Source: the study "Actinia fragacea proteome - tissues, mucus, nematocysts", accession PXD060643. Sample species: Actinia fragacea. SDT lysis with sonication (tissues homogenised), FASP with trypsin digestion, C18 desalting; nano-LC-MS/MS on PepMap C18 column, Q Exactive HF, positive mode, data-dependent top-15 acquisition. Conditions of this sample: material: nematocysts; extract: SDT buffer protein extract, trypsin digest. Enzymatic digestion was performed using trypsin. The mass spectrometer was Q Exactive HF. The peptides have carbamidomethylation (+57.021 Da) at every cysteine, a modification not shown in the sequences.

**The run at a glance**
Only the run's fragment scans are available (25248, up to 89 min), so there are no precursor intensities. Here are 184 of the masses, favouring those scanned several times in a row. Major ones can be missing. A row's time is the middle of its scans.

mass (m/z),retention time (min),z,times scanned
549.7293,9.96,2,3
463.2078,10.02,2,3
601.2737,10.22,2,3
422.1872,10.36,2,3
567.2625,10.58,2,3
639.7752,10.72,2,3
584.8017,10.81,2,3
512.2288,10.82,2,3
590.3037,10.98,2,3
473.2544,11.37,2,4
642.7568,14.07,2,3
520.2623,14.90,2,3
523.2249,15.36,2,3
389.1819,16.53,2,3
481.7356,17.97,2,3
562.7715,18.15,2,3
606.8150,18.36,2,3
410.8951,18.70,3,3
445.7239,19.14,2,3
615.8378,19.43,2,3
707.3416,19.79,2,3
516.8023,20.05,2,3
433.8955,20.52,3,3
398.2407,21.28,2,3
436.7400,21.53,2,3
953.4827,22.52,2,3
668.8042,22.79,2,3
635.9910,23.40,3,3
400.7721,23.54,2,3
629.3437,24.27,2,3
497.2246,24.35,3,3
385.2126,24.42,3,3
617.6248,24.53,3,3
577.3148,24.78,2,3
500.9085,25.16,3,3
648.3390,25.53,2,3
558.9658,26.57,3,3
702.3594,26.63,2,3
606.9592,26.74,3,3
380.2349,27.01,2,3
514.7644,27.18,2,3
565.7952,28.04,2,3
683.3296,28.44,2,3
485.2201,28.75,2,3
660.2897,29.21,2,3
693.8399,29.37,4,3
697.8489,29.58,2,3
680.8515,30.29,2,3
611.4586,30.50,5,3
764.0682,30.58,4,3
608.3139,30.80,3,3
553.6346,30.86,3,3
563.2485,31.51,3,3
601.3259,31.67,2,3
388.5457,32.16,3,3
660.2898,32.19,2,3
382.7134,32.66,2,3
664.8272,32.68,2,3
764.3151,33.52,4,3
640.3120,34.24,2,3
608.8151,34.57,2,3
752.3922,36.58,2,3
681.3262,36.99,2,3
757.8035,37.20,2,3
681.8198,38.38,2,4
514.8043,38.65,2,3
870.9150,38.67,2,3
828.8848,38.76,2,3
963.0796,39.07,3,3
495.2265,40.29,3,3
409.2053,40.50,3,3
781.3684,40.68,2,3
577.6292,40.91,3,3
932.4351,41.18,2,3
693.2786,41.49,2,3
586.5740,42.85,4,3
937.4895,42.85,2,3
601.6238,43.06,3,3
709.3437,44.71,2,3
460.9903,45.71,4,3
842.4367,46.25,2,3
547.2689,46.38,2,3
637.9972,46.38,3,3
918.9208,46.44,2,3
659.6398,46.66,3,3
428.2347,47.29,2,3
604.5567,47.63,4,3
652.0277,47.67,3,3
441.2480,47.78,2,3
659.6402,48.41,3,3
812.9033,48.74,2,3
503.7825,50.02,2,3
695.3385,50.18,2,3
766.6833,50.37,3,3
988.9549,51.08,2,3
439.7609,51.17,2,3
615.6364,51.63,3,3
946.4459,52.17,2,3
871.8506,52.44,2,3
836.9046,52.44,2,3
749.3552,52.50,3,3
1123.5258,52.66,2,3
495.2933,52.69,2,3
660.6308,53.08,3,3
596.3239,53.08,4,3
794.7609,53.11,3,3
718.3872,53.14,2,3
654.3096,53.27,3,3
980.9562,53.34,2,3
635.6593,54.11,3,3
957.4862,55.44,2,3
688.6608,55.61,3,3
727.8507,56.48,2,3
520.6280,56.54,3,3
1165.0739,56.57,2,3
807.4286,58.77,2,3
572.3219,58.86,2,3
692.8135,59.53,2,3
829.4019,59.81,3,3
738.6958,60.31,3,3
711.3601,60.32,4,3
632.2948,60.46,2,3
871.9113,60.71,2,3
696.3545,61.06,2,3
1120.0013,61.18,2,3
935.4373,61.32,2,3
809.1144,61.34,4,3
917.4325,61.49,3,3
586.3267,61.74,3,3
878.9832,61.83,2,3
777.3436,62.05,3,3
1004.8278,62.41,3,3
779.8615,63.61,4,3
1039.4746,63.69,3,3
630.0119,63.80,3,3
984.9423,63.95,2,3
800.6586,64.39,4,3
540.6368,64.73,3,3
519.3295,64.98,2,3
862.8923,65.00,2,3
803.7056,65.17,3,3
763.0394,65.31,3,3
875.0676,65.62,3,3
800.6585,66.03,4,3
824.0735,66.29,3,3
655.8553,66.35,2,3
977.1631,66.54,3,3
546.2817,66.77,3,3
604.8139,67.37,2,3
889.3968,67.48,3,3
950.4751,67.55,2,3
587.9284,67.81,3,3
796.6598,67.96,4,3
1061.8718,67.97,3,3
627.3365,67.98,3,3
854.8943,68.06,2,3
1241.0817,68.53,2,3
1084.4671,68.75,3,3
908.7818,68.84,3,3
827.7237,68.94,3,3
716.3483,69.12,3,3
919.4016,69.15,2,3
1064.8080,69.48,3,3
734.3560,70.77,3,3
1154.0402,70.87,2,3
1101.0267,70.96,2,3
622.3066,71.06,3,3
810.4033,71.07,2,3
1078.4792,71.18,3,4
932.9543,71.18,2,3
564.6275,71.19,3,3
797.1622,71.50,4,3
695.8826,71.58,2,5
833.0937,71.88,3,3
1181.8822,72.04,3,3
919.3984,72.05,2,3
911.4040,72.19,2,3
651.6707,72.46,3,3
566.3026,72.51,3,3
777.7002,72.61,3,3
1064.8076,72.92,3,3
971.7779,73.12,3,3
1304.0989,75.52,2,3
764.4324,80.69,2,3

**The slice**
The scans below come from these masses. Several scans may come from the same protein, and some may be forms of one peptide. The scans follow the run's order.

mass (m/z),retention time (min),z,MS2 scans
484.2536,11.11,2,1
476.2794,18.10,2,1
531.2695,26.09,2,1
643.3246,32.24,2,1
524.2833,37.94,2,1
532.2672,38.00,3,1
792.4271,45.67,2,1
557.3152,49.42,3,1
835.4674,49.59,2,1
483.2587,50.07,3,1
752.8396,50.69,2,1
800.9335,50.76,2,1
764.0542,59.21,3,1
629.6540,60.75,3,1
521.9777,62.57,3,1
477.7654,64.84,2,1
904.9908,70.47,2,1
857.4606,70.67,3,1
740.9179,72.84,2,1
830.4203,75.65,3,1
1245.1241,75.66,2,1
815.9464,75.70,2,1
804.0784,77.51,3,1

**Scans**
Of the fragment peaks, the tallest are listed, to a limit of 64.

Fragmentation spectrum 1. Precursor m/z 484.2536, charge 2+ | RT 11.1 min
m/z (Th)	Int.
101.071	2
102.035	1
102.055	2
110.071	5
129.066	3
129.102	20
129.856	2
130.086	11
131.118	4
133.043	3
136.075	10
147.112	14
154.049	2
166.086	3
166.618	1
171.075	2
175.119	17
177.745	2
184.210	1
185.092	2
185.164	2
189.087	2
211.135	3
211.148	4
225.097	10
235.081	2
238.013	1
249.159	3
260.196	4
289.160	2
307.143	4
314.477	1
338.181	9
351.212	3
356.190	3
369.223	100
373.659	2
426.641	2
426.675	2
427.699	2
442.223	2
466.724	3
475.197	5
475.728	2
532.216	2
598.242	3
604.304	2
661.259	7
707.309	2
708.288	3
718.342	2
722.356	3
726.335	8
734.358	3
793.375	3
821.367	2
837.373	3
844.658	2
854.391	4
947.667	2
Best match: no peptide assigned

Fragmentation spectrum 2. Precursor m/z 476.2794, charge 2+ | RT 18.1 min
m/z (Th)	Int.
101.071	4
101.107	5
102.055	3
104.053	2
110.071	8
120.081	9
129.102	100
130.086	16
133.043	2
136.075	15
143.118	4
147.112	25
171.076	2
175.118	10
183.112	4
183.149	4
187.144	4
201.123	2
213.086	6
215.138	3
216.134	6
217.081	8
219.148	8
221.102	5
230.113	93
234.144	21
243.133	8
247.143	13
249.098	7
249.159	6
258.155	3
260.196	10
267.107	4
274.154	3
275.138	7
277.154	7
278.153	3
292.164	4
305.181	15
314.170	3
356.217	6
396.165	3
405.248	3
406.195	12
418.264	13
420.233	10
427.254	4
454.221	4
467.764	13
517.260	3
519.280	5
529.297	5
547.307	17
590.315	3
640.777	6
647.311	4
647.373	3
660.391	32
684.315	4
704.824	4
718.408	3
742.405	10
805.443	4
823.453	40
Best match: not identified

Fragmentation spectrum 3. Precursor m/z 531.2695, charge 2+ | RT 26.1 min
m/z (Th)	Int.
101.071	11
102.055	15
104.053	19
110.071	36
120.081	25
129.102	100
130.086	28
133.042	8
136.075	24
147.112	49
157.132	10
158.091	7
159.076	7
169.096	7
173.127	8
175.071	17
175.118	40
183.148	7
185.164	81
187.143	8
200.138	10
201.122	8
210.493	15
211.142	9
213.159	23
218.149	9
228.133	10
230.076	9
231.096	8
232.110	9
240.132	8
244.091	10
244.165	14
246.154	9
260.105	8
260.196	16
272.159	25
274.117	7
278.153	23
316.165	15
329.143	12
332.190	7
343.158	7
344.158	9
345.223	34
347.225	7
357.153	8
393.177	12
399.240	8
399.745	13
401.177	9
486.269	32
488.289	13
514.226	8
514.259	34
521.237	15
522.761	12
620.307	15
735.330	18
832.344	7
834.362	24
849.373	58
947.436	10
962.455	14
Best match: VLNDVQDMK (99%)
Protein: Heat shock factor protein-like isoform X1 (LOC116305382, A0A6P8IV04, Actinia tenebrosa)
Assignments: 147.112 = y1 | 278.153 = y2 | 393.177 = y3 | 521.237 = y4 | 620.307 = y5 | 735.330 = y6 | 849.373 = y7 | 962.455 = y8 | 213.159 = b2 | 129.102 = y1-H2O | 130.086 = y1-NH3 | 832.344 = y7-NH3 | 185.164 = a2 | 329.143 = int(NDV) | 343.158 = int(LND) | 101.071 = immonium Q | 104.053 = immonium M

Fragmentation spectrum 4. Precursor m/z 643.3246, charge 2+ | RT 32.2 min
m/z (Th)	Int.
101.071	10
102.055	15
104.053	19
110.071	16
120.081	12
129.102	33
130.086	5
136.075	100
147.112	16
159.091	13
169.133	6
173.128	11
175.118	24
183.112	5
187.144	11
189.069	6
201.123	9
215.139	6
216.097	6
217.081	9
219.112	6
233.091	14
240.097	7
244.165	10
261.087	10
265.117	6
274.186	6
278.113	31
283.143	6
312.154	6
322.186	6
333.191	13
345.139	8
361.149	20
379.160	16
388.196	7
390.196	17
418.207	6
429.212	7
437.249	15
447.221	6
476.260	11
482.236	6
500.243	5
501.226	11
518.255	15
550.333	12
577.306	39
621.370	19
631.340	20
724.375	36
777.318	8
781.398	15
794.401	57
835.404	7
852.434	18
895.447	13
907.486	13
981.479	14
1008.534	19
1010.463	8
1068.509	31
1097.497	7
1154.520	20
Best match: YNTIYLQNEK (99%)
Protein: Brefeldin A-inhibited guanine nucleotide-exchange protein 1-like (LOC116287893, A0A6P8H241, Actinia tenebrosa)
Assignments: 147.112 = y1 | 390.196 = y3 | 518.255 = y4 | 631.340 = y5 | 794.401 = y6 | 907.486 = y7 | 1008.534 = y8 | 278.113 = b2 | 379.160 = b3 | 129.102 = y1-H2O | 130.086 = y1-NH3 | 500.243 = y4-H2O | 501.226 = y4-NH3 | 261.087 = b2-NH3 | 361.149 = b3-H2O | 101.071 = immonium Q | 102.055 = immonium E | 136.075 = immonium Y
Looks chimeric with: MGSDNCALYVR, 2+, precursor 643.29. Ions: 175.118 = y1 | 189.069 = b2 | 274.186 = y2 | 437.249 = y3 | 550.333 = y4 | 621.370 = y5 | 781.398 = y6 | 895.447 = y7 | 1010.463 = y8 | 1097.497 = y9 | 1154.520 = y10

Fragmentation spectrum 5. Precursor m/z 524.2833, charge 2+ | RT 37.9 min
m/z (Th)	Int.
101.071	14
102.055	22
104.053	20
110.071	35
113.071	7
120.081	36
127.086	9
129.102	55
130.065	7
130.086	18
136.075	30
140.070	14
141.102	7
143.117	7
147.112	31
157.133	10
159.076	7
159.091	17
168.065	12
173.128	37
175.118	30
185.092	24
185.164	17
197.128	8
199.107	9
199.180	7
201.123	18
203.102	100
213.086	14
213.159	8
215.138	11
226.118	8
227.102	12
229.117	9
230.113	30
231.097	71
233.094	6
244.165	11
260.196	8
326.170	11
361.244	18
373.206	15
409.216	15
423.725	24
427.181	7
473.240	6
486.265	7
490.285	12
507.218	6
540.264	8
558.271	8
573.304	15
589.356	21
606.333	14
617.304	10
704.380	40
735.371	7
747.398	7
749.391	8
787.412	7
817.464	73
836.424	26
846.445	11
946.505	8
Best match: TELDVETLK (99%)
Protein: RING-type E3 ubiquitin transferase (LOC116286329, A0A6P8GWN3, Actinia tenebrosa)
Assignments: 147.112 = y1 | 260.196 = y2 | 361.244 = y3 | 490.285 = y4 | 589.356 = y5 | 704.380 = y6 | 817.464 = y7 | 946.505 = y8 | 231.097 = b2 | 558.271 = b5 | 129.102 = y1-H2O | 130.086 = y1-NH3 | 213.086 = b2-H2O | 326.170 = b3-H2O | 540.264 = b5-H2O | 203.102 = a2 | 102.055 = immonium E

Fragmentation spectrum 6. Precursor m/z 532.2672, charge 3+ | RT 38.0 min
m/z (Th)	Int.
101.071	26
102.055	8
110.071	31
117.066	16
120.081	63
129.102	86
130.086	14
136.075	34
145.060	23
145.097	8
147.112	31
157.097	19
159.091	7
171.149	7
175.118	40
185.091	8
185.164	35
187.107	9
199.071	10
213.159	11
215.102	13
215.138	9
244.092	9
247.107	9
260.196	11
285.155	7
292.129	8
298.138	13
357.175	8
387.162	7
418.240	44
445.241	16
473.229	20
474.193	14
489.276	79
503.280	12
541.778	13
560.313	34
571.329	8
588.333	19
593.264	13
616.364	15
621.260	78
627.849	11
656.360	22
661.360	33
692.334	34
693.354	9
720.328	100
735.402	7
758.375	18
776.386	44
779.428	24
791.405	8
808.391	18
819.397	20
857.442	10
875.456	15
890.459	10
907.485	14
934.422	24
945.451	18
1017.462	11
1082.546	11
Best match: SGSGFLVHDQATFAR picked at isotope +2 (60%)
Protein: Heat shock factor protein-like isoform X1 (LOC116305382, A0A6P8IV04, Actinia tenebrosa), if the peptide is right
Assignments: 175.118 = y1 | 808.391 = y7 | 945.451 = y8 | 473.229 = y8(2+) | 145.060 = b2 | 117.066 = a2 | 101.071 = immonium Q | 110.071 = immonium H | 120.081 = immonium F

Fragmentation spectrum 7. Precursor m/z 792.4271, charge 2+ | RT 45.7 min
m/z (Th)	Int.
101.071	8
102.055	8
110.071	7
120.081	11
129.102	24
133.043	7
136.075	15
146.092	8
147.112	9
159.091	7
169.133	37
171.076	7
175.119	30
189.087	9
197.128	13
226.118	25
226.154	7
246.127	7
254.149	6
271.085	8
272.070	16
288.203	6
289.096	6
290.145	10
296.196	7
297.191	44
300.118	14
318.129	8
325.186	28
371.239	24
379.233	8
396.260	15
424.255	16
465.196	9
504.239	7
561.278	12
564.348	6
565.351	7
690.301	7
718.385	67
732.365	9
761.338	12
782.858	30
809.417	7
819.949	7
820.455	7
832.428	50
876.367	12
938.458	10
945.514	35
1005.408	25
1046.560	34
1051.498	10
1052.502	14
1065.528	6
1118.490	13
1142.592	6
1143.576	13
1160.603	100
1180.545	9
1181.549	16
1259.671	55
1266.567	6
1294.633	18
Best match: AGPVVNTLNPSYPVR (99%)
Protein: Brefeldin A-inhibited guanine nucleotide-exchange protein 1-like (LOC116287893, A0A6P8H241, Actinia tenebrosa)
Assignments: 175.119 = y1 | 371.239 = y3 | 718.385 = y6 | 832.428 = y7 | 945.514 = y8 | 1046.560 = y9 | 1160.603 = y10 | 1259.671 = y11 | 226.118 = b3 | 325.186 = b4 | 424.255 = b5 | 1142.592 = y10-H2O | 1143.576 = y10-NH3 | 101.071 = a2 | 297.191 = a4 | 396.260 = a5 | 169.133 = int(PV-CO) | 197.128 = int(PV) | 254.149 = int(GPV) | 296.196 = int(PVV) | 136.075 = immonium Y

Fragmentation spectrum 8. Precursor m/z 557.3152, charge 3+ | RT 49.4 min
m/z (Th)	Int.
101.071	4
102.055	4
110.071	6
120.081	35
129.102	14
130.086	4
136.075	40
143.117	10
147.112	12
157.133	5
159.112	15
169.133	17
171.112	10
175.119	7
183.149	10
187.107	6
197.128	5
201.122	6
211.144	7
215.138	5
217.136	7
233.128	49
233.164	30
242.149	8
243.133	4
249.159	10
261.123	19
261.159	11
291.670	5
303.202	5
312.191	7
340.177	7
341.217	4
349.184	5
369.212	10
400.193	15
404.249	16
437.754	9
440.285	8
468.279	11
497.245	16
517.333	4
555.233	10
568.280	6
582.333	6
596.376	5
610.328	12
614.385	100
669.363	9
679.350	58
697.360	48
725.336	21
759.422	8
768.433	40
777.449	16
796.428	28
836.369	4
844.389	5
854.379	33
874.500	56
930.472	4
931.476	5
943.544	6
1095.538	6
Best match: NREPISVPYPLTGVK (99%)
Protein: Hemicentin-2-like (LOC116292694, A0A6P8HTE5, Actinia tenebrosa)
Assignments: 147.112 = y1 | 303.202 = y3 | 404.249 = y4 | 517.333 = y5 | 614.385 = y6 | 777.449 = y7 | 874.500 = y8 | 437.754 = y8(2+) | 400.193 = b3 | 497.245 = b4 | 610.328 = b5 | 697.360 = b6 | 349.184 = b6(2+) | 796.428 = b7 | 129.102 = y1-H2O | 130.086 = y1-NH3 | 596.376 = y6-H2O | 679.350 = b6-H2O | 340.177 = b6-H2O(2+) | 582.333 = a5 | 669.363 = a6 | 768.433 = a7 | 159.112 = int(SV-CO) | 169.133 = int(VP-CO) | 183.149 = int(PI-CO) | 187.107 = int(SV) | 197.128 = int(VP) | 201.122 = int(IS) | 211.144 = int(PI) | 215.138 = int(LT) | 233.128 = int(PY-CO) | 261.123 = int(PY) | 312.191 = int(PLT) | 369.212 = int(PLTG) | 468.279 = int(PLTGV) | 102.055 = immonium E | 136.075 = immonium Y

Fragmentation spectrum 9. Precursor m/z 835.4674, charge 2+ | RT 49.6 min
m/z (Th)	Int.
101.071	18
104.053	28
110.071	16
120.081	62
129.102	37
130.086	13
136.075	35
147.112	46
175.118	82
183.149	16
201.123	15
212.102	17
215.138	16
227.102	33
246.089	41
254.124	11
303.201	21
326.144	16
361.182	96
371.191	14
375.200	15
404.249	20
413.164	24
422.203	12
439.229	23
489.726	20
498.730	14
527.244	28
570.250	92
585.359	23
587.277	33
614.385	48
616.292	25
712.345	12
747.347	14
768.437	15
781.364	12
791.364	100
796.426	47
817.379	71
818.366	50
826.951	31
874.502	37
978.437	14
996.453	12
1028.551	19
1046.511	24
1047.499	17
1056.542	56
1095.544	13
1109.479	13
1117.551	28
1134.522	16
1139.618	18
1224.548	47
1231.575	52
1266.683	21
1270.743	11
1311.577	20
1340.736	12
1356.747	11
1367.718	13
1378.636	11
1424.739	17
Same neutral mass as scan 8, at another charge and at about the same time. Shared peaks include that scan's b7, y1, y3, y4, y6 and y8.
Best match: NREPISVPYPLTGVK (99%)
Protein: Hemicentin-2-like (LOC116292694, A0A6P8HTE5, Actinia tenebrosa)
Assignments: 147.112 = y1 | 303.201 = y3 | 404.249 = y4 | 614.385 = y6 | 874.502 = y8 | 1270.743 = y12 | 796.426 = b7 | 1056.542 = b9 | 1266.683 = b11 | 1367.718 = b12 | 1424.739 = b13 | 129.102 = y1-H2O | 130.086 = y1-NH3 | 254.124 = b2-NH3 | 768.437 = a7 | 1028.551 = a9 | 826.951 = parent-NH3(2+) | 136.075 = immonium Y

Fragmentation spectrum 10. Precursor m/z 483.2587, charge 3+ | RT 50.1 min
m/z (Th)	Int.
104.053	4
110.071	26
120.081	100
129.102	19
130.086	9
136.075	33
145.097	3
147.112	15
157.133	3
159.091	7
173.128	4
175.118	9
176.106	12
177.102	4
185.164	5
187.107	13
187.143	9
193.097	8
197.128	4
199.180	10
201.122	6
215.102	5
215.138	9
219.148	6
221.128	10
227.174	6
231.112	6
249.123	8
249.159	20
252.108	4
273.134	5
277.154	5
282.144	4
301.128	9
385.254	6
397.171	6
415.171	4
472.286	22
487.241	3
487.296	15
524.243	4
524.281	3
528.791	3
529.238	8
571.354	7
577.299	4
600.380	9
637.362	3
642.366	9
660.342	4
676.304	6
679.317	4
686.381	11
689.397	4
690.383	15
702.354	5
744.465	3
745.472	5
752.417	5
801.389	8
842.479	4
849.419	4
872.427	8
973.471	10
Best match: FTLLTASGLHEMK (90%)
Protein: Brefeldin A-inhibited guanine nucleotide-exchange protein 1-like (LOC116287893, A0A6P8H241, Actinia tenebrosa)
Assignments: 147.112 = y1 | 801.389 = y7 | 872.427 = y8 | 973.471 = y9 | 487.241 = y9(2+) | 249.123 = b2 | 129.102 = y1-H2O | 130.086 = y1-NH3 | 231.112 = b2-H2O | 221.128 = a2 | 104.053 = immonium M | 110.071 = immonium H | 120.081 = immonium F
Looks chimeric with: KASPFGGGFINVVR, 3+, precursor 483.61. Ions: 175.118 = y1 | 487.296 = y4 | 600.380 = y5 | 702.354 = b8 | 849.419 = b9

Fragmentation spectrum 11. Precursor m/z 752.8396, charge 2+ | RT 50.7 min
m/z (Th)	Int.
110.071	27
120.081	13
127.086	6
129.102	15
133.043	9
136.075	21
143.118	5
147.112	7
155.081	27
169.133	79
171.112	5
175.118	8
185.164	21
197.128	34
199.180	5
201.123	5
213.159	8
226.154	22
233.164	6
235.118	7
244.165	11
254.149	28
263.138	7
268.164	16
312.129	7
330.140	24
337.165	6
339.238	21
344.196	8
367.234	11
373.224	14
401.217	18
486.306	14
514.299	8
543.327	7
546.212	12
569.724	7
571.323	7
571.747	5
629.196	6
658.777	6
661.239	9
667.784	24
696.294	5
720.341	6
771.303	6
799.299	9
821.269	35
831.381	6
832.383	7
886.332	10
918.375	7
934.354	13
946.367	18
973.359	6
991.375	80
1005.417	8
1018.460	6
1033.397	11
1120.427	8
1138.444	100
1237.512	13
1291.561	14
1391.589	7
Best match: IGPVFGICDSEHSS (99%)
Protein: Brefeldin A-inhibited guanine nucleotide-exchange protein 1-like (LOC116287893, A0A6P8H241, Actinia tenebrosa)
Assignments: 330.140 = y3 | 546.212 = y5 | 661.239 = y6 | 821.269 = y7 | 934.354 = y8 | 991.375 = y9 | 1138.444 = y10 | 569.724 = y10(2+) | 1237.512 = y11 | 667.784 = y12(2+) | 1391.589 = y13 | 696.294 = y13(2+) | 171.112 = b2 | 268.164 = b3 | 367.234 = b4 | 514.299 = b5 | 571.323 = b6 | 312.129 = y3-H2O | 973.359 = y9-H2O | 1120.427 = y10-H2O | 658.777 = y12-H2O(2+) | 143.118 = a2 | 339.238 = a4 | 486.306 = a5 | 543.327 = a6 | 127.086 = int(GP-CO) | 155.081 = int(GP) | 169.133 = int(PV-CO) | 197.128 = int(PV) | 254.149 = int(GPV) | 344.196 = int(PVF) | 401.217 = int(GPVF) | 110.071 = immonium H | 120.081 = immonium F | 133.043 = immonium C(cam)

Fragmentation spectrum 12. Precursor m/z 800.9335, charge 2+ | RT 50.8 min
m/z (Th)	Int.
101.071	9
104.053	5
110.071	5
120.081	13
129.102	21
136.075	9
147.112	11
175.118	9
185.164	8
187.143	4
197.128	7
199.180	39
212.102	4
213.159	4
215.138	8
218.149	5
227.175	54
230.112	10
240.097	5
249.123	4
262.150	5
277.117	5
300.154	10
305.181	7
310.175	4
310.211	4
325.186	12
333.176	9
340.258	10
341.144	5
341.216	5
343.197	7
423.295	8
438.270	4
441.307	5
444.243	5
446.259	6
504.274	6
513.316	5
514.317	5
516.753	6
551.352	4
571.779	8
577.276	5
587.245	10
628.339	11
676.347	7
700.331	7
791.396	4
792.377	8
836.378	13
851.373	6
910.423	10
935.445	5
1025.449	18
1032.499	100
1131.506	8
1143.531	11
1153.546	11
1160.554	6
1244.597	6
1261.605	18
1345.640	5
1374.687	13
Best match: IILTQPVCTEIGEK (99%)
Protein: protein-synthesizing GTPase (LOC116289521, A0A6P8H7D9, Actinia tenebrosa)
Assignments: 147.112 = y1 | 333.176 = y3 | 446.259 = y4 | 676.347 = y6 | 836.378 = y7 | 935.445 = y8 | 1032.499 = y9 | 516.753 = y9(2+) | 1160.554 = y10 | 1261.605 = y11 | 1374.687 = y12 | 227.175 = b2 | 340.258 = b3 | 441.307 = b4 | 129.102 = y1-H2O | 1143.531 = y10-NH3 | 571.779 = y10-H2O(2+) | 423.295 = b4-H2O | 551.352 = b5-H2O | 199.180 = a2 | 187.143 = int(LT-CO) | 197.128 = int(PV) | 212.102 = int(TQ-H2O) | 215.138 = int(LT) | 230.112 = int(TQ) | 300.154 = int(EIG) | 325.186 = int(QPV) | 343.197 = int(LTQ) | 587.245 = int(PVCTE) | 700.331 = int(PVCTEI) | 101.071 = immonium Q

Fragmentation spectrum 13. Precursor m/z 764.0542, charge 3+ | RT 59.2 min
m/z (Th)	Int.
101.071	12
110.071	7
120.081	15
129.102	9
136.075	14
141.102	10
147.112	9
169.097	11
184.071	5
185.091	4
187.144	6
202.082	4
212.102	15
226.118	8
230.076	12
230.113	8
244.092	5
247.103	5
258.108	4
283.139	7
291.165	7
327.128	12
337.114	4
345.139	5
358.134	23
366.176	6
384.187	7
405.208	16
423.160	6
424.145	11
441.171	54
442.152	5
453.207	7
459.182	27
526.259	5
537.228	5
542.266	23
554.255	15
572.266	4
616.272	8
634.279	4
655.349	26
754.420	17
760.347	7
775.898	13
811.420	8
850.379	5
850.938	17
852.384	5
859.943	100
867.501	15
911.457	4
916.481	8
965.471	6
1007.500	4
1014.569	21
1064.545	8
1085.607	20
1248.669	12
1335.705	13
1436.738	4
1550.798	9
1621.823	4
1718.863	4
Best match: NDQTIPAGGTSYAFLVLHNSGK (99%)
Protein: Hemicentin-2-like (LOC116292694, A0A6P8HTE5, Actinia tenebrosa)
Assignments: 147.112 = y1 | 291.165 = y3 | 405.208 = y4 | 542.266 = y5 | 655.349 = y6 | 754.420 = y7 | 867.501 = y8 | 1014.569 = y9 | 1085.607 = y10 | 1248.669 = y11 | 1335.705 = y12 | 1436.738 = y13 | 1550.798 = y15 | 775.898 = y15(2+) | 1621.823 = y16 | 811.420 = y16(2+) | 859.943 = y17(2+) | 916.481 = y18(2+) | 230.076 = b2 | 358.134 = b3 | 459.182 = b4 | 572.266 = b5 | 129.102 = y1-H2O | 850.938 = y17-H2O(2+) | 441.171 = b4-H2O | 442.152 = b4-NH3 | 554.255 = b5-H2O | 202.082 = a2 | 141.102 = int(PA-CO) | 169.097 = int(PA) | 212.102 = int(QT-H2O) | 226.118 = int(PAG) | 230.113 = int(QT) | 244.092 = int(DQ) | 283.139 = int(PAGG) | 327.128 = int(DQT-H2O) | 345.139 = int(DQT) | 384.187 = int(PAGGT) | 101.071 = immonium Q | 110.071 = immonium H | 120.081 = immonium F | 136.075 = immonium Y

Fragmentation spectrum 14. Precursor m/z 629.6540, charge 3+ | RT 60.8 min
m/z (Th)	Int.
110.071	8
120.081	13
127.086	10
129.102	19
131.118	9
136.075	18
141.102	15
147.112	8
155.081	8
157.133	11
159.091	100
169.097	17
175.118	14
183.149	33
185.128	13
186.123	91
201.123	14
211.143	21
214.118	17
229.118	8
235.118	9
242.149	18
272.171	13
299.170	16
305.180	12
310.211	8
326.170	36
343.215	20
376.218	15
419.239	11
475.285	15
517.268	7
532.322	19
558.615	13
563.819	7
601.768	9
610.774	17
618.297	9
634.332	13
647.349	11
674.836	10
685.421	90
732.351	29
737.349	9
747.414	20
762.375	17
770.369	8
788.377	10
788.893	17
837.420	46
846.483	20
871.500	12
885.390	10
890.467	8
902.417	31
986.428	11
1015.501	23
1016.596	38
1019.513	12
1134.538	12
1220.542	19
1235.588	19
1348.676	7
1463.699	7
Best match: NVPLDLTDEKDDIFPR (99%)
Protein: Importin subunit alpha (LOC116286811, A0A6P8H922, Actinia tenebrosa)
Assignments: 175.118 = y1 | 272.171 = y2 | 419.239 = y3 | 532.322 = y4 | 647.349 = y5 | 762.375 = y6 | 890.467 = y7 | 1019.513 = y8 | 1134.538 = y9 | 1235.588 = y10 | 618.297 = y10(2+) | 1348.676 = y11 | 674.836 = y11(2+) | 1463.699 = y12 | 732.351 = y12(2+) | 788.893 = y13(2+) | 837.420 = y14(2+) | 558.615 = y14(3+) | 214.118 = b2 | 186.123 = a2 | 310.211 = int(VPL) | 326.170 = int(PLD) | 120.081 = immonium F

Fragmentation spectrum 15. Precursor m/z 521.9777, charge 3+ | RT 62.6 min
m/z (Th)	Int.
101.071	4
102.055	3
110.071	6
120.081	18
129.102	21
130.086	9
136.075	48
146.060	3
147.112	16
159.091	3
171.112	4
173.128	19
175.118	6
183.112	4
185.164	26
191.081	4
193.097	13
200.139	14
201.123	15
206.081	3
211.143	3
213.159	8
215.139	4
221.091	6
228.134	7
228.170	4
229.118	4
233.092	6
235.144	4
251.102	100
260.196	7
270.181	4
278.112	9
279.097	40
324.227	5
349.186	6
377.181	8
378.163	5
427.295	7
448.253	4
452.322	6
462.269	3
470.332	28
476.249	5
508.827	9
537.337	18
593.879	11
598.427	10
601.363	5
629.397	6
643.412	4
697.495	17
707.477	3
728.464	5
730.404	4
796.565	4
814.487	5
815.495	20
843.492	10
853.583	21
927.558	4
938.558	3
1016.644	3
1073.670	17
Best match: DYVIGYGVVKPLLK (99%)
Protein: Importin subunit alpha (LOC116286811, A0A6P8H922, Actinia tenebrosa)
Assignments: 147.112 = y1 | 260.196 = y2 | 470.332 = y4 | 598.427 = y5 | 697.495 = y6 | 796.565 = y7 | 853.583 = y8 | 427.295 = y8(2+) | 1016.644 = y9 | 508.827 = y9(2+) | 1073.670 = y10 | 537.337 = y10(2+) | 593.879 = y11(2+) | 643.412 = y12(2+) | 279.097 = b2 | 378.163 = b3 | 129.102 = y1-H2O | 130.086 = y1-NH3 | 452.322 = y4-H2O | 251.102 = a2 | 171.112 = int(IG) | 185.164 = int(VI-CO) | 193.097 = int(GY-CO) | 211.143 = int(PL) | 213.159 = int(VI) | 221.091 = int(GY) | 228.170 = int(VK) | 270.181 = int(VIG) | 278.112 = int(GYG) | 324.227 = int(PLL) | 377.181 = int(GYGV) | 136.075 = immonium Y

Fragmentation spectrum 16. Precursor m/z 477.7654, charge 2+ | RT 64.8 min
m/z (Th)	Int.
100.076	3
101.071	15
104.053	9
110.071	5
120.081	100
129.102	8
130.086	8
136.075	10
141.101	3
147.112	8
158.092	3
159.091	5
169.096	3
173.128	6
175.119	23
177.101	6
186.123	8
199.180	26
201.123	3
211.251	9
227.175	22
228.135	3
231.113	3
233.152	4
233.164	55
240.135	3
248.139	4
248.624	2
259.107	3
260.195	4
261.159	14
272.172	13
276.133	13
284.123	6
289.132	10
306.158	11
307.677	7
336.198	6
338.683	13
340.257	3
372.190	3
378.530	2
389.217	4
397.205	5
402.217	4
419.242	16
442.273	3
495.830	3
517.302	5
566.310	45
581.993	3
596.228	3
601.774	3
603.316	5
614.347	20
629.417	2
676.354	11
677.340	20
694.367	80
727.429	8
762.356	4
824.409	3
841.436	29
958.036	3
Best match: LFQFLMR (99%)
Protein: Heat shock factor protein-like isoform X1 (LOC116305382, A0A6P8IV04, Actinia tenebrosa)
Assignments: 175.119 = y1 | 306.158 = y2 | 419.242 = y3 | 566.310 = y4 | 694.367 = y5 | 841.436 = y6 | 261.159 = b2 | 389.217 = b3 | 158.092 = y1-NH3 | 289.132 = y2-NH3 | 402.217 = y3-NH3 | 677.340 = y5-NH3 | 824.409 = y6-NH3 | 372.190 = b3-NH3 | 233.164 = a2 | 248.139 = int(FQ-CO) | 276.133 = int(FQ) | 101.071 = immonium Q | 104.053 = immonium M | 120.081 = immonium F

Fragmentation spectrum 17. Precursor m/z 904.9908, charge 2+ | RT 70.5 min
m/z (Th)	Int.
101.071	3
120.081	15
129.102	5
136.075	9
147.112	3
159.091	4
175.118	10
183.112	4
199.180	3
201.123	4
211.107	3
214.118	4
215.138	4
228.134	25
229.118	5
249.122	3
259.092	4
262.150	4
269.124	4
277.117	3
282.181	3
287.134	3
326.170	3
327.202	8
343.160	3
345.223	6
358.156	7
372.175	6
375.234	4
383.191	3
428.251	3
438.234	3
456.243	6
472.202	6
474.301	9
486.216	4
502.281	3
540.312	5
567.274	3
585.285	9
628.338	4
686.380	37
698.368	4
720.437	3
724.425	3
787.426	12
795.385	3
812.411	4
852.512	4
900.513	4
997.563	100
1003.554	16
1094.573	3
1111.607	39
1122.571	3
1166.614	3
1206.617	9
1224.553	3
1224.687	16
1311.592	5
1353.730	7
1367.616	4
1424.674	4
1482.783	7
Best match: LNVEELNPLTPDVISR (99%)
Protein: protein-synthesizing GTPase (LOC116289521, A0A6P8H7D9, Actinia tenebrosa)
Assignments: 175.118 = y1 | 262.150 = y2 | 375.234 = y3 | 474.301 = y4 | 686.380 = y6 | 787.426 = y7 | 900.513 = y8 | 997.563 = y9 | 1111.607 = y10 | 1224.687 = y11 | 1353.730 = y12 | 1482.783 = y13 | 228.134 = b2 | 327.202 = b3 | 456.243 = b4 | 585.285 = b5 | 698.368 = b6 | 812.411 = b7 | 1094.573 = y10-NH3 | 211.107 = b2-NH3 | 438.234 = b4-H2O | 567.274 = b5-H2O | 795.385 = b7-NH3 | 428.251 = a4 | 183.112 = int(IS-H2O) | 201.123 = int(IS) | 214.118 = int(NV) | 215.138 = int(LT) | 229.118 = int(VE) | 259.092 = int(EE) | 343.160 = int(NVE) | 358.156 = int(VEE) | 372.175 = int(EEL) | 472.202 = int(NVEE) | 486.216 = int(EELN)

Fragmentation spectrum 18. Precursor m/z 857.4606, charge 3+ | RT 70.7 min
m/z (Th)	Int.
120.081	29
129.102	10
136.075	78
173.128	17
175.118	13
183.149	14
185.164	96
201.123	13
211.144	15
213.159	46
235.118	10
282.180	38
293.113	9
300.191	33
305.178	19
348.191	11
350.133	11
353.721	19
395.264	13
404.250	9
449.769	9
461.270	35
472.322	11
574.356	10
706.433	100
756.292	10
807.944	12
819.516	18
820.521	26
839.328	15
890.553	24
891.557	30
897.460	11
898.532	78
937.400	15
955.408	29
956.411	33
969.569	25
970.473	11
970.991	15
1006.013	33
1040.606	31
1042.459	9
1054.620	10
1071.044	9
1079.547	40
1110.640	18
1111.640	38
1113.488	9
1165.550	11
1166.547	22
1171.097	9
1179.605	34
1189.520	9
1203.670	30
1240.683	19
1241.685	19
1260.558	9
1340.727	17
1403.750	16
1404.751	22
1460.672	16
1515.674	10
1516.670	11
Best match: IVSLFAEQNDLHYAAPGGLIGVGTK (99%)
Protein: protein-synthesizing GTPase (LOC116289521, A0A6P8H7D9, Actinia tenebrosa)
Assignments: 305.178 = y3 | 404.250 = y4 | 461.270 = y5 | 574.356 = y6 | 898.532 = y10 | 449.769 = y10(2+) | 969.569 = y11 | 1040.606 = y12 | 1203.670 = y13 | 1340.727 = y14 | 1006.013 = y20(2+) | 1079.547 = y21(2+) | 1179.605 = y23(2+) | 213.159 = b2 | 300.191 = b3 | 129.102 = y1-H2O | 897.460 = y18-NH3(2+) | 1171.097 = y23-NH3(2+) | 282.180 = b3-H2O | 395.264 = b4-H2O | 185.164 = a2 | 173.128 = int(SL-CO) | 201.123 = int(SL) | 348.191 = int(SLF) | 120.081 = immonium F | 136.075 = immonium Y

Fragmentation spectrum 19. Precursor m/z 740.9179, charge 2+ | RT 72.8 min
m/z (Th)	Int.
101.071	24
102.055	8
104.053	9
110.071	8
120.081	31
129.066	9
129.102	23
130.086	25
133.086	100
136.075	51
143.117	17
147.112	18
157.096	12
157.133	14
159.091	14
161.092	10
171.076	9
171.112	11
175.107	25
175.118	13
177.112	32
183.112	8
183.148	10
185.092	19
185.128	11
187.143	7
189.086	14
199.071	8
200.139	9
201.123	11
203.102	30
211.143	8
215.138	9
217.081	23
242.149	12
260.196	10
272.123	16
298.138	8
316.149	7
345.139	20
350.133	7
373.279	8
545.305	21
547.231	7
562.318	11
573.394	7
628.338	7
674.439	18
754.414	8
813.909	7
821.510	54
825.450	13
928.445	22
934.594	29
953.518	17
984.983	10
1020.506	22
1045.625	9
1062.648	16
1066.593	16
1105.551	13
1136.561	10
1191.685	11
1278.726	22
Best match: TTSEQIFTSLLIK (99%)
Protein: Brefeldin A-inhibited guanine nucleotide-exchange protein 1-like (LOC116287893, A0A6P8H241, Actinia tenebrosa)
Assignments: 147.112 = y1 | 260.196 = y2 | 373.279 = y3 | 573.394 = y5 | 674.439 = y6 | 821.510 = y7 | 934.594 = y8 | 1062.648 = y9 | 1191.685 = y10 | 1278.726 = y11 | 203.102 = b2 | 547.231 = b5 | 129.102 = y1-H2O | 130.086 = y1-NH3 | 1045.625 = y9-NH3 | 185.092 = b2-H2O | 272.123 = b3-H2O | 175.107 = a2 | 345.139 = int(SEQ) | 101.071 = immonium Q | 102.055 = immonium E | 120.081 = immonium F

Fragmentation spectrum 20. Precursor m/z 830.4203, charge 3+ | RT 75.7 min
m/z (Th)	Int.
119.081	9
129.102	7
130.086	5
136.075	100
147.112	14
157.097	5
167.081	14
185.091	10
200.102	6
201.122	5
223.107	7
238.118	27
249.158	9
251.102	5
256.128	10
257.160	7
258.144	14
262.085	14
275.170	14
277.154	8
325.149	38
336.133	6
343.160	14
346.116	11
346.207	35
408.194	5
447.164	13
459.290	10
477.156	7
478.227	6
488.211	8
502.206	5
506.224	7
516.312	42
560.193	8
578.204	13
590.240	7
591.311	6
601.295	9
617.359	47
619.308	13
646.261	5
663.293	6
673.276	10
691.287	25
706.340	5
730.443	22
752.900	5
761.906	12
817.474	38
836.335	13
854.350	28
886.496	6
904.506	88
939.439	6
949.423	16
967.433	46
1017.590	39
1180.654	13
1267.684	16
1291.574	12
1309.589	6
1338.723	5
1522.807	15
Best match: TCGQMIYLPSASYLSSLTGLAQK (99%)
Protein: Hemicentin-2-like (LOC116292694, A0A6P8HTE5, Actinia tenebrosa)
Assignments: 147.112 = y1 | 275.170 = y2 | 346.207 = y3 | 459.290 = y4 | 516.312 = y5 | 617.359 = y6 | 730.443 = y7 | 817.474 = y8 | 904.506 = y9 | 1017.590 = y10 | 1180.654 = y11 | 1267.684 = y12 | 1338.723 = y13 | 1522.807 = y15 | 761.906 = y15(2+) | 262.085 = b2 | 447.164 = b4 | 578.204 = b5 | 691.287 = b6 | 854.350 = b7 | 967.433 = b8 | 1309.589 = b12 | 129.102 = y1-H2O | 130.086 = y1-NH3 | 257.160 = y2-H2O | 258.144 = y2-NH3 | 886.496 = y9-H2O | 752.900 = y15-H2O(2+) | 560.193 = b5-H2O | 673.276 = b6-H2O | 836.335 = b7-H2O | 949.423 = b8-H2O | 1291.574 = b12-H2O | 663.293 = a6 | 939.439 = a8 | 157.097 = int(PS-CO) | 167.081 = int(PS-H2O) | 185.091 = int(PS) | 200.102 = int(AQ) | 201.122 = int(LS) | 223.107 = int(SY-CO) | 238.118 = int(PSA-H2O) | 249.158 = int(IY-CO) | 251.102 = int(SY) | 256.128 = int(PSA) | 277.154 = int(IY) | 343.160 = int(PSAS) | 346.116 = int(CGQ) | 408.194 = int(MIY) | 477.156 = int(CGQM) | 506.224 = int(PSASY) | 619.308 = int(PSASYL) | 136.075 = immonium Y

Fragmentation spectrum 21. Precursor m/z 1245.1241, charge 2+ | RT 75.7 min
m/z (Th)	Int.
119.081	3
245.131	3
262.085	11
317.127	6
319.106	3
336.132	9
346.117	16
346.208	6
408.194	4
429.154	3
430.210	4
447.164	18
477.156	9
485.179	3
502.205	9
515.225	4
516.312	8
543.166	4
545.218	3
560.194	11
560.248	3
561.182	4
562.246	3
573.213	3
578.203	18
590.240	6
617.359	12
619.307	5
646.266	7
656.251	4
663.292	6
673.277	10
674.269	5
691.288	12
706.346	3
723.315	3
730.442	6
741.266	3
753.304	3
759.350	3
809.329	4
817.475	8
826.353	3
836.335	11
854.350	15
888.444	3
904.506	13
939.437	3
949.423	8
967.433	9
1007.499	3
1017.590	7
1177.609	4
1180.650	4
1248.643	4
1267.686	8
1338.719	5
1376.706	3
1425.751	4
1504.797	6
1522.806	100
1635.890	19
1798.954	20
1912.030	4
The same neutral mass as scan 20, in a different charge state and at about the same time. Shared peaks include scan 20's y7, y8, y9, y10, y11, y12, y13 and y15.
Best match: TCGQMIYLPSASYLSSLTGLAQK (99%)
Protein: Hemicentin-2-like (LOC116292694, A0A6P8HTE5, Actinia tenebrosa)
Assignments: 346.208 = y3 | 516.312 = y5 | 617.359 = y6 | 730.442 = y7 | 817.475 = y8 | 904.506 = y9 | 1017.590 = y10 | 1180.650 = y11 | 1267.686 = y12 | 1338.719 = y13 | 1425.751 = y14 | 1522.806 = y15 | 1635.890 = y16 | 1798.954 = y17 | 1912.030 = y18 | 262.085 = b2 | 319.106 = b3 | 447.164 = b4 | 578.203 = b5 | 691.288 = b6 | 854.350 = b7 | 967.433 = b8 | 1504.797 = y15-H2O | 429.154 = b4-H2O | 560.194 = b5-H2O | 561.182 = b5-NH3 | 673.277 = b6-H2O | 836.335 = b7-H2O | 949.423 = b8-H2O | 663.292 = a6 | 826.353 = a7 | 939.437 = a8 | 245.131 = int(MI) | 317.127 = int(GQM) | 346.117 = int(CGQ) | 408.194 = int(MIY) | 430.210 = int(GQMI) | 477.156 = int(CGQM) | 619.307 = int(PSASYL)

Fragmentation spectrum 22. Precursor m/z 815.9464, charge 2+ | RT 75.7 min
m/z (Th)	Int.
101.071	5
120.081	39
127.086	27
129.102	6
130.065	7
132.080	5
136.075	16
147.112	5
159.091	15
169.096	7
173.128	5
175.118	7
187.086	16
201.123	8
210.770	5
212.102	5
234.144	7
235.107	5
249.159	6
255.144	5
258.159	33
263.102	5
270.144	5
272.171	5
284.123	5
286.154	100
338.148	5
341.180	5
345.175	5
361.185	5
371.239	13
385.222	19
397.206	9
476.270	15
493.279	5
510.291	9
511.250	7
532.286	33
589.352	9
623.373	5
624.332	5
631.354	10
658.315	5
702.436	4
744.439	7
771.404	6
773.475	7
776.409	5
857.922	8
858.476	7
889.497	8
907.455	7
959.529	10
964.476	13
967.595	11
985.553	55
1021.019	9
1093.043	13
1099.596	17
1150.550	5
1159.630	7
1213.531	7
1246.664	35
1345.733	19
Best match: VWVFNPDALILESK (99%)
Protein: RING-type E3 ubiquitin transferase (LOC116286329, A0A6P8GWN3, Actinia tenebrosa)
Assignments: 147.112 = y1 | 234.144 = y2 | 476.270 = y4 | 589.352 = y5 | 702.436 = y6 | 773.475 = y7 | 985.553 = y9 | 493.279 = y9(2+) | 1099.596 = y10 | 1246.664 = y11 | 1345.733 = y12 | 286.154 = b2 | 385.222 = b3 | 532.286 = b4 | 129.102 = y1-H2O | 345.175 = y3-H2O | 258.159 = a2 | 212.102 = int(NP) | 284.123 = int(PDA) | 361.185 = int(VFN) | 397.206 = int(PDAL) | 510.291 = int(PDALI) | 623.373 = int(PDALIL) | 120.081 = immonium F | 159.091 = immonium W

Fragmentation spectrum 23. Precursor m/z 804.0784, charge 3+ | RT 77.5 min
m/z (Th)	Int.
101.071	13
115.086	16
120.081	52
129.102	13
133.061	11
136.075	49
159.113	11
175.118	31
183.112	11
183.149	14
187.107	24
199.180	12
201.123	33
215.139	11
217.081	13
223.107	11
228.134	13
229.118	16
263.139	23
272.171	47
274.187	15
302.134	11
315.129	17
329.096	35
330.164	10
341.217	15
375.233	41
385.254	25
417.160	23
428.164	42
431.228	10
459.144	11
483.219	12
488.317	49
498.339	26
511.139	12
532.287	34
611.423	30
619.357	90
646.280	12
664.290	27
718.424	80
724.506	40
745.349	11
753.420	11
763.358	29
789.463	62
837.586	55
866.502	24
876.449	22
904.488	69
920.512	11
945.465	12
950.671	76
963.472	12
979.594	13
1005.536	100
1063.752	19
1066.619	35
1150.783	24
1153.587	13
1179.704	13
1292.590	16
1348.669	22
Best match: AAGDSVYVISVDDITDAVMITVR (99%)
Protein: Hemicentin-2-like (LOC116292694, A0A6P8HTE5, Actinia tenebrosa)
Assignments: 175.118 = y1 | 274.187 = y2 | 375.233 = y3 | 488.317 = y4 | 619.357 = y5 | 718.424 = y6 | 789.463 = y7 | 904.488 = y8 | 1005.536 = y9 | 1348.669 = y12 | 315.129 = b4 | 664.290 = b7 | 763.358 = b8 | 876.449 = b9 | 963.472 = b10 | 1292.590 = b13 | 483.219 = b6-H2O | 646.280 = b7-H2O | 745.349 = b8-H2O | 945.465 = b10-H2O | 115.086 = a2 | 159.113 = int(SV-CO) | 183.112 = int(IS-H2O) | 187.107 = int(SV) | 201.123 = int(IS) | 215.139 = int(IT) | 217.081 = int(TD) | 229.118 = int(DI) | 263.139 = int(VY) | 302.134 = int(DSV) | 330.164 = int(DIT) | 417.160 = int(SVDD) | 136.075 = immonium Y

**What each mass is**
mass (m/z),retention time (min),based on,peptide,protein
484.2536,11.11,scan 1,unknown,-
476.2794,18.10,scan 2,unknown,-
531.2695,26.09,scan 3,VLNDVQDMK,Heat shock factor protein-like isoform X1 (A0A6P8IV04)
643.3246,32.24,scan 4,YNTIYLQNEK,Brefeldin A-inhibited guanine nucleotide-exchange protein 1-like (A0A6P8H241)
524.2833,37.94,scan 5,TELDVETLK,RING-type E3 ubiquitin transferase (A0A6P8GWN3)
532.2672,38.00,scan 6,SGSGFLVHDQATFAR picked at isotope +2 (uncertain),"Heat shock factor protein-like isoform X1 (A0A6P8IV04), if the peptide is right"
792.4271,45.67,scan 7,AGPVVNTLNPSYPVR,Brefeldin A-inhibited guanine nucleotide-exchange protein 1-like (A0A6P8H241)
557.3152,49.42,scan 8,NREPISVPYPLTGVK,Hemicentin-2-like (A0A6P8HTE5)
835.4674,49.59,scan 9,NREPISVPYPLTGVK,Hemicentin-2-like (A0A6P8HTE5)
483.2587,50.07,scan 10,FTLLTASGLHEMK,Brefeldin A-inhibited guanine nucleotide-exchange protein 1-like (A0A6P8H241)
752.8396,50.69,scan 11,IGPVFGICDSEHSS,Brefeldin A-inhibited guanine nucleotide-exchange protein 1-like (A0A6P8H241)
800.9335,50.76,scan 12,IILTQPVCTEIGEK,protein-synthesizing GTPase (A0A6P8H7D9)
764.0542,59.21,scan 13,NDQTIPAGGTSYAFLVLHNSGK,Hemicentin-2-like (A0A6P8HTE5)
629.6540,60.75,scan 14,NVPLDLTDEKDDIFPR,Importin subunit alpha (A0A6P8H922)
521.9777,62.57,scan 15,DYVIGYGVVKPLLK,Importin subunit alpha (A0A6P8H922)
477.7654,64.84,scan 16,LFQFLMR,Heat shock factor protein-like isoform X1 (A0A6P8IV04)
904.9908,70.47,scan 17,LNVEELNPLTPDVISR,protein-synthesizing GTPase (A0A6P8H7D9)
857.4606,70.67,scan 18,IVSLFAEQNDLHYAAPGGLIGVGTK,protein-synthesizing GTPase (A0A6P8H7D9)
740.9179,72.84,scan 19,TTSEQIFTSLLIK,Brefeldin A-inhibited guanine nucleotide-exchange protein 1-like (A0A6P8H241)
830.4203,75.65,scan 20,TCGQMIYLPSASYLSSLTGLAQK,Hemicentin-2-like (A0A6P8HTE5)
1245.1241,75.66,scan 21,TCGQMIYLPSASYLSSLTGLAQK,Hemicentin-2-like (A0A6P8HTE5)
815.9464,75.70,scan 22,VWVFNPDALILESK,RING-type E3 ubiquitin transferase (A0A6P8GWN3)
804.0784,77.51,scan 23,AAGDSVYVISVDDITDAVMITVR,Hemicentin-2-like (A0A6P8HTE5)

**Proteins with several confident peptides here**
- Scans 3 and 16: 2 peptides of Heat shock factor protein-like isoform X1 (LOC116305382, A0A6P8IV04, Actinia tenebrosa). These scans cover residues 135-143 and 184-190 of its 548 residues. Scan 6 may belong here too.
- Scans 4, 7, 10, 11 and 19: 5 peptides of Brefeldin A-inhibited guanine nucleotide-exchange protein 1-like (LOC116287893, A0A6P8H241, Actinia tenebrosa). These scans cover residues 1004-1013, 1114-1126, 1173-1187, 1728-1740 and 1952-1965 of its 1965 residues.
- Scans 5 and 22: 2 peptides of RING-type E3 ubiquitin transferase (LOC116286329, A0A6P8GWN3, Actinia tenebrosa). These scans cover residues 255-263 and 374-387 of its 1101 residues.
- Scans 8, 9, 13, 20, 21 and 23: 4 peptides of Hemicentin-2-like (LOC116292694, A0A6P8HTE5, Actinia tenebrosa). These scans cover residues 310-332, 356-378, 459-473 and 566-587 of its 659 residues.
- Scans 12, 17 and 18: 3 peptides of protein-synthesizing GTPase (LOC116289521, A0A6P8H7D9, Actinia tenebrosa). These scans cover residues 25-40, 320-344 and 429-442 of its 471 residues.
- Scans 14 and 15: 2 peptides of Importin subunit alpha (LOC116286811, A0A6P8H922, Actinia tenebrosa). These scans cover residues 48-63 and 186-199 of its 514 residues.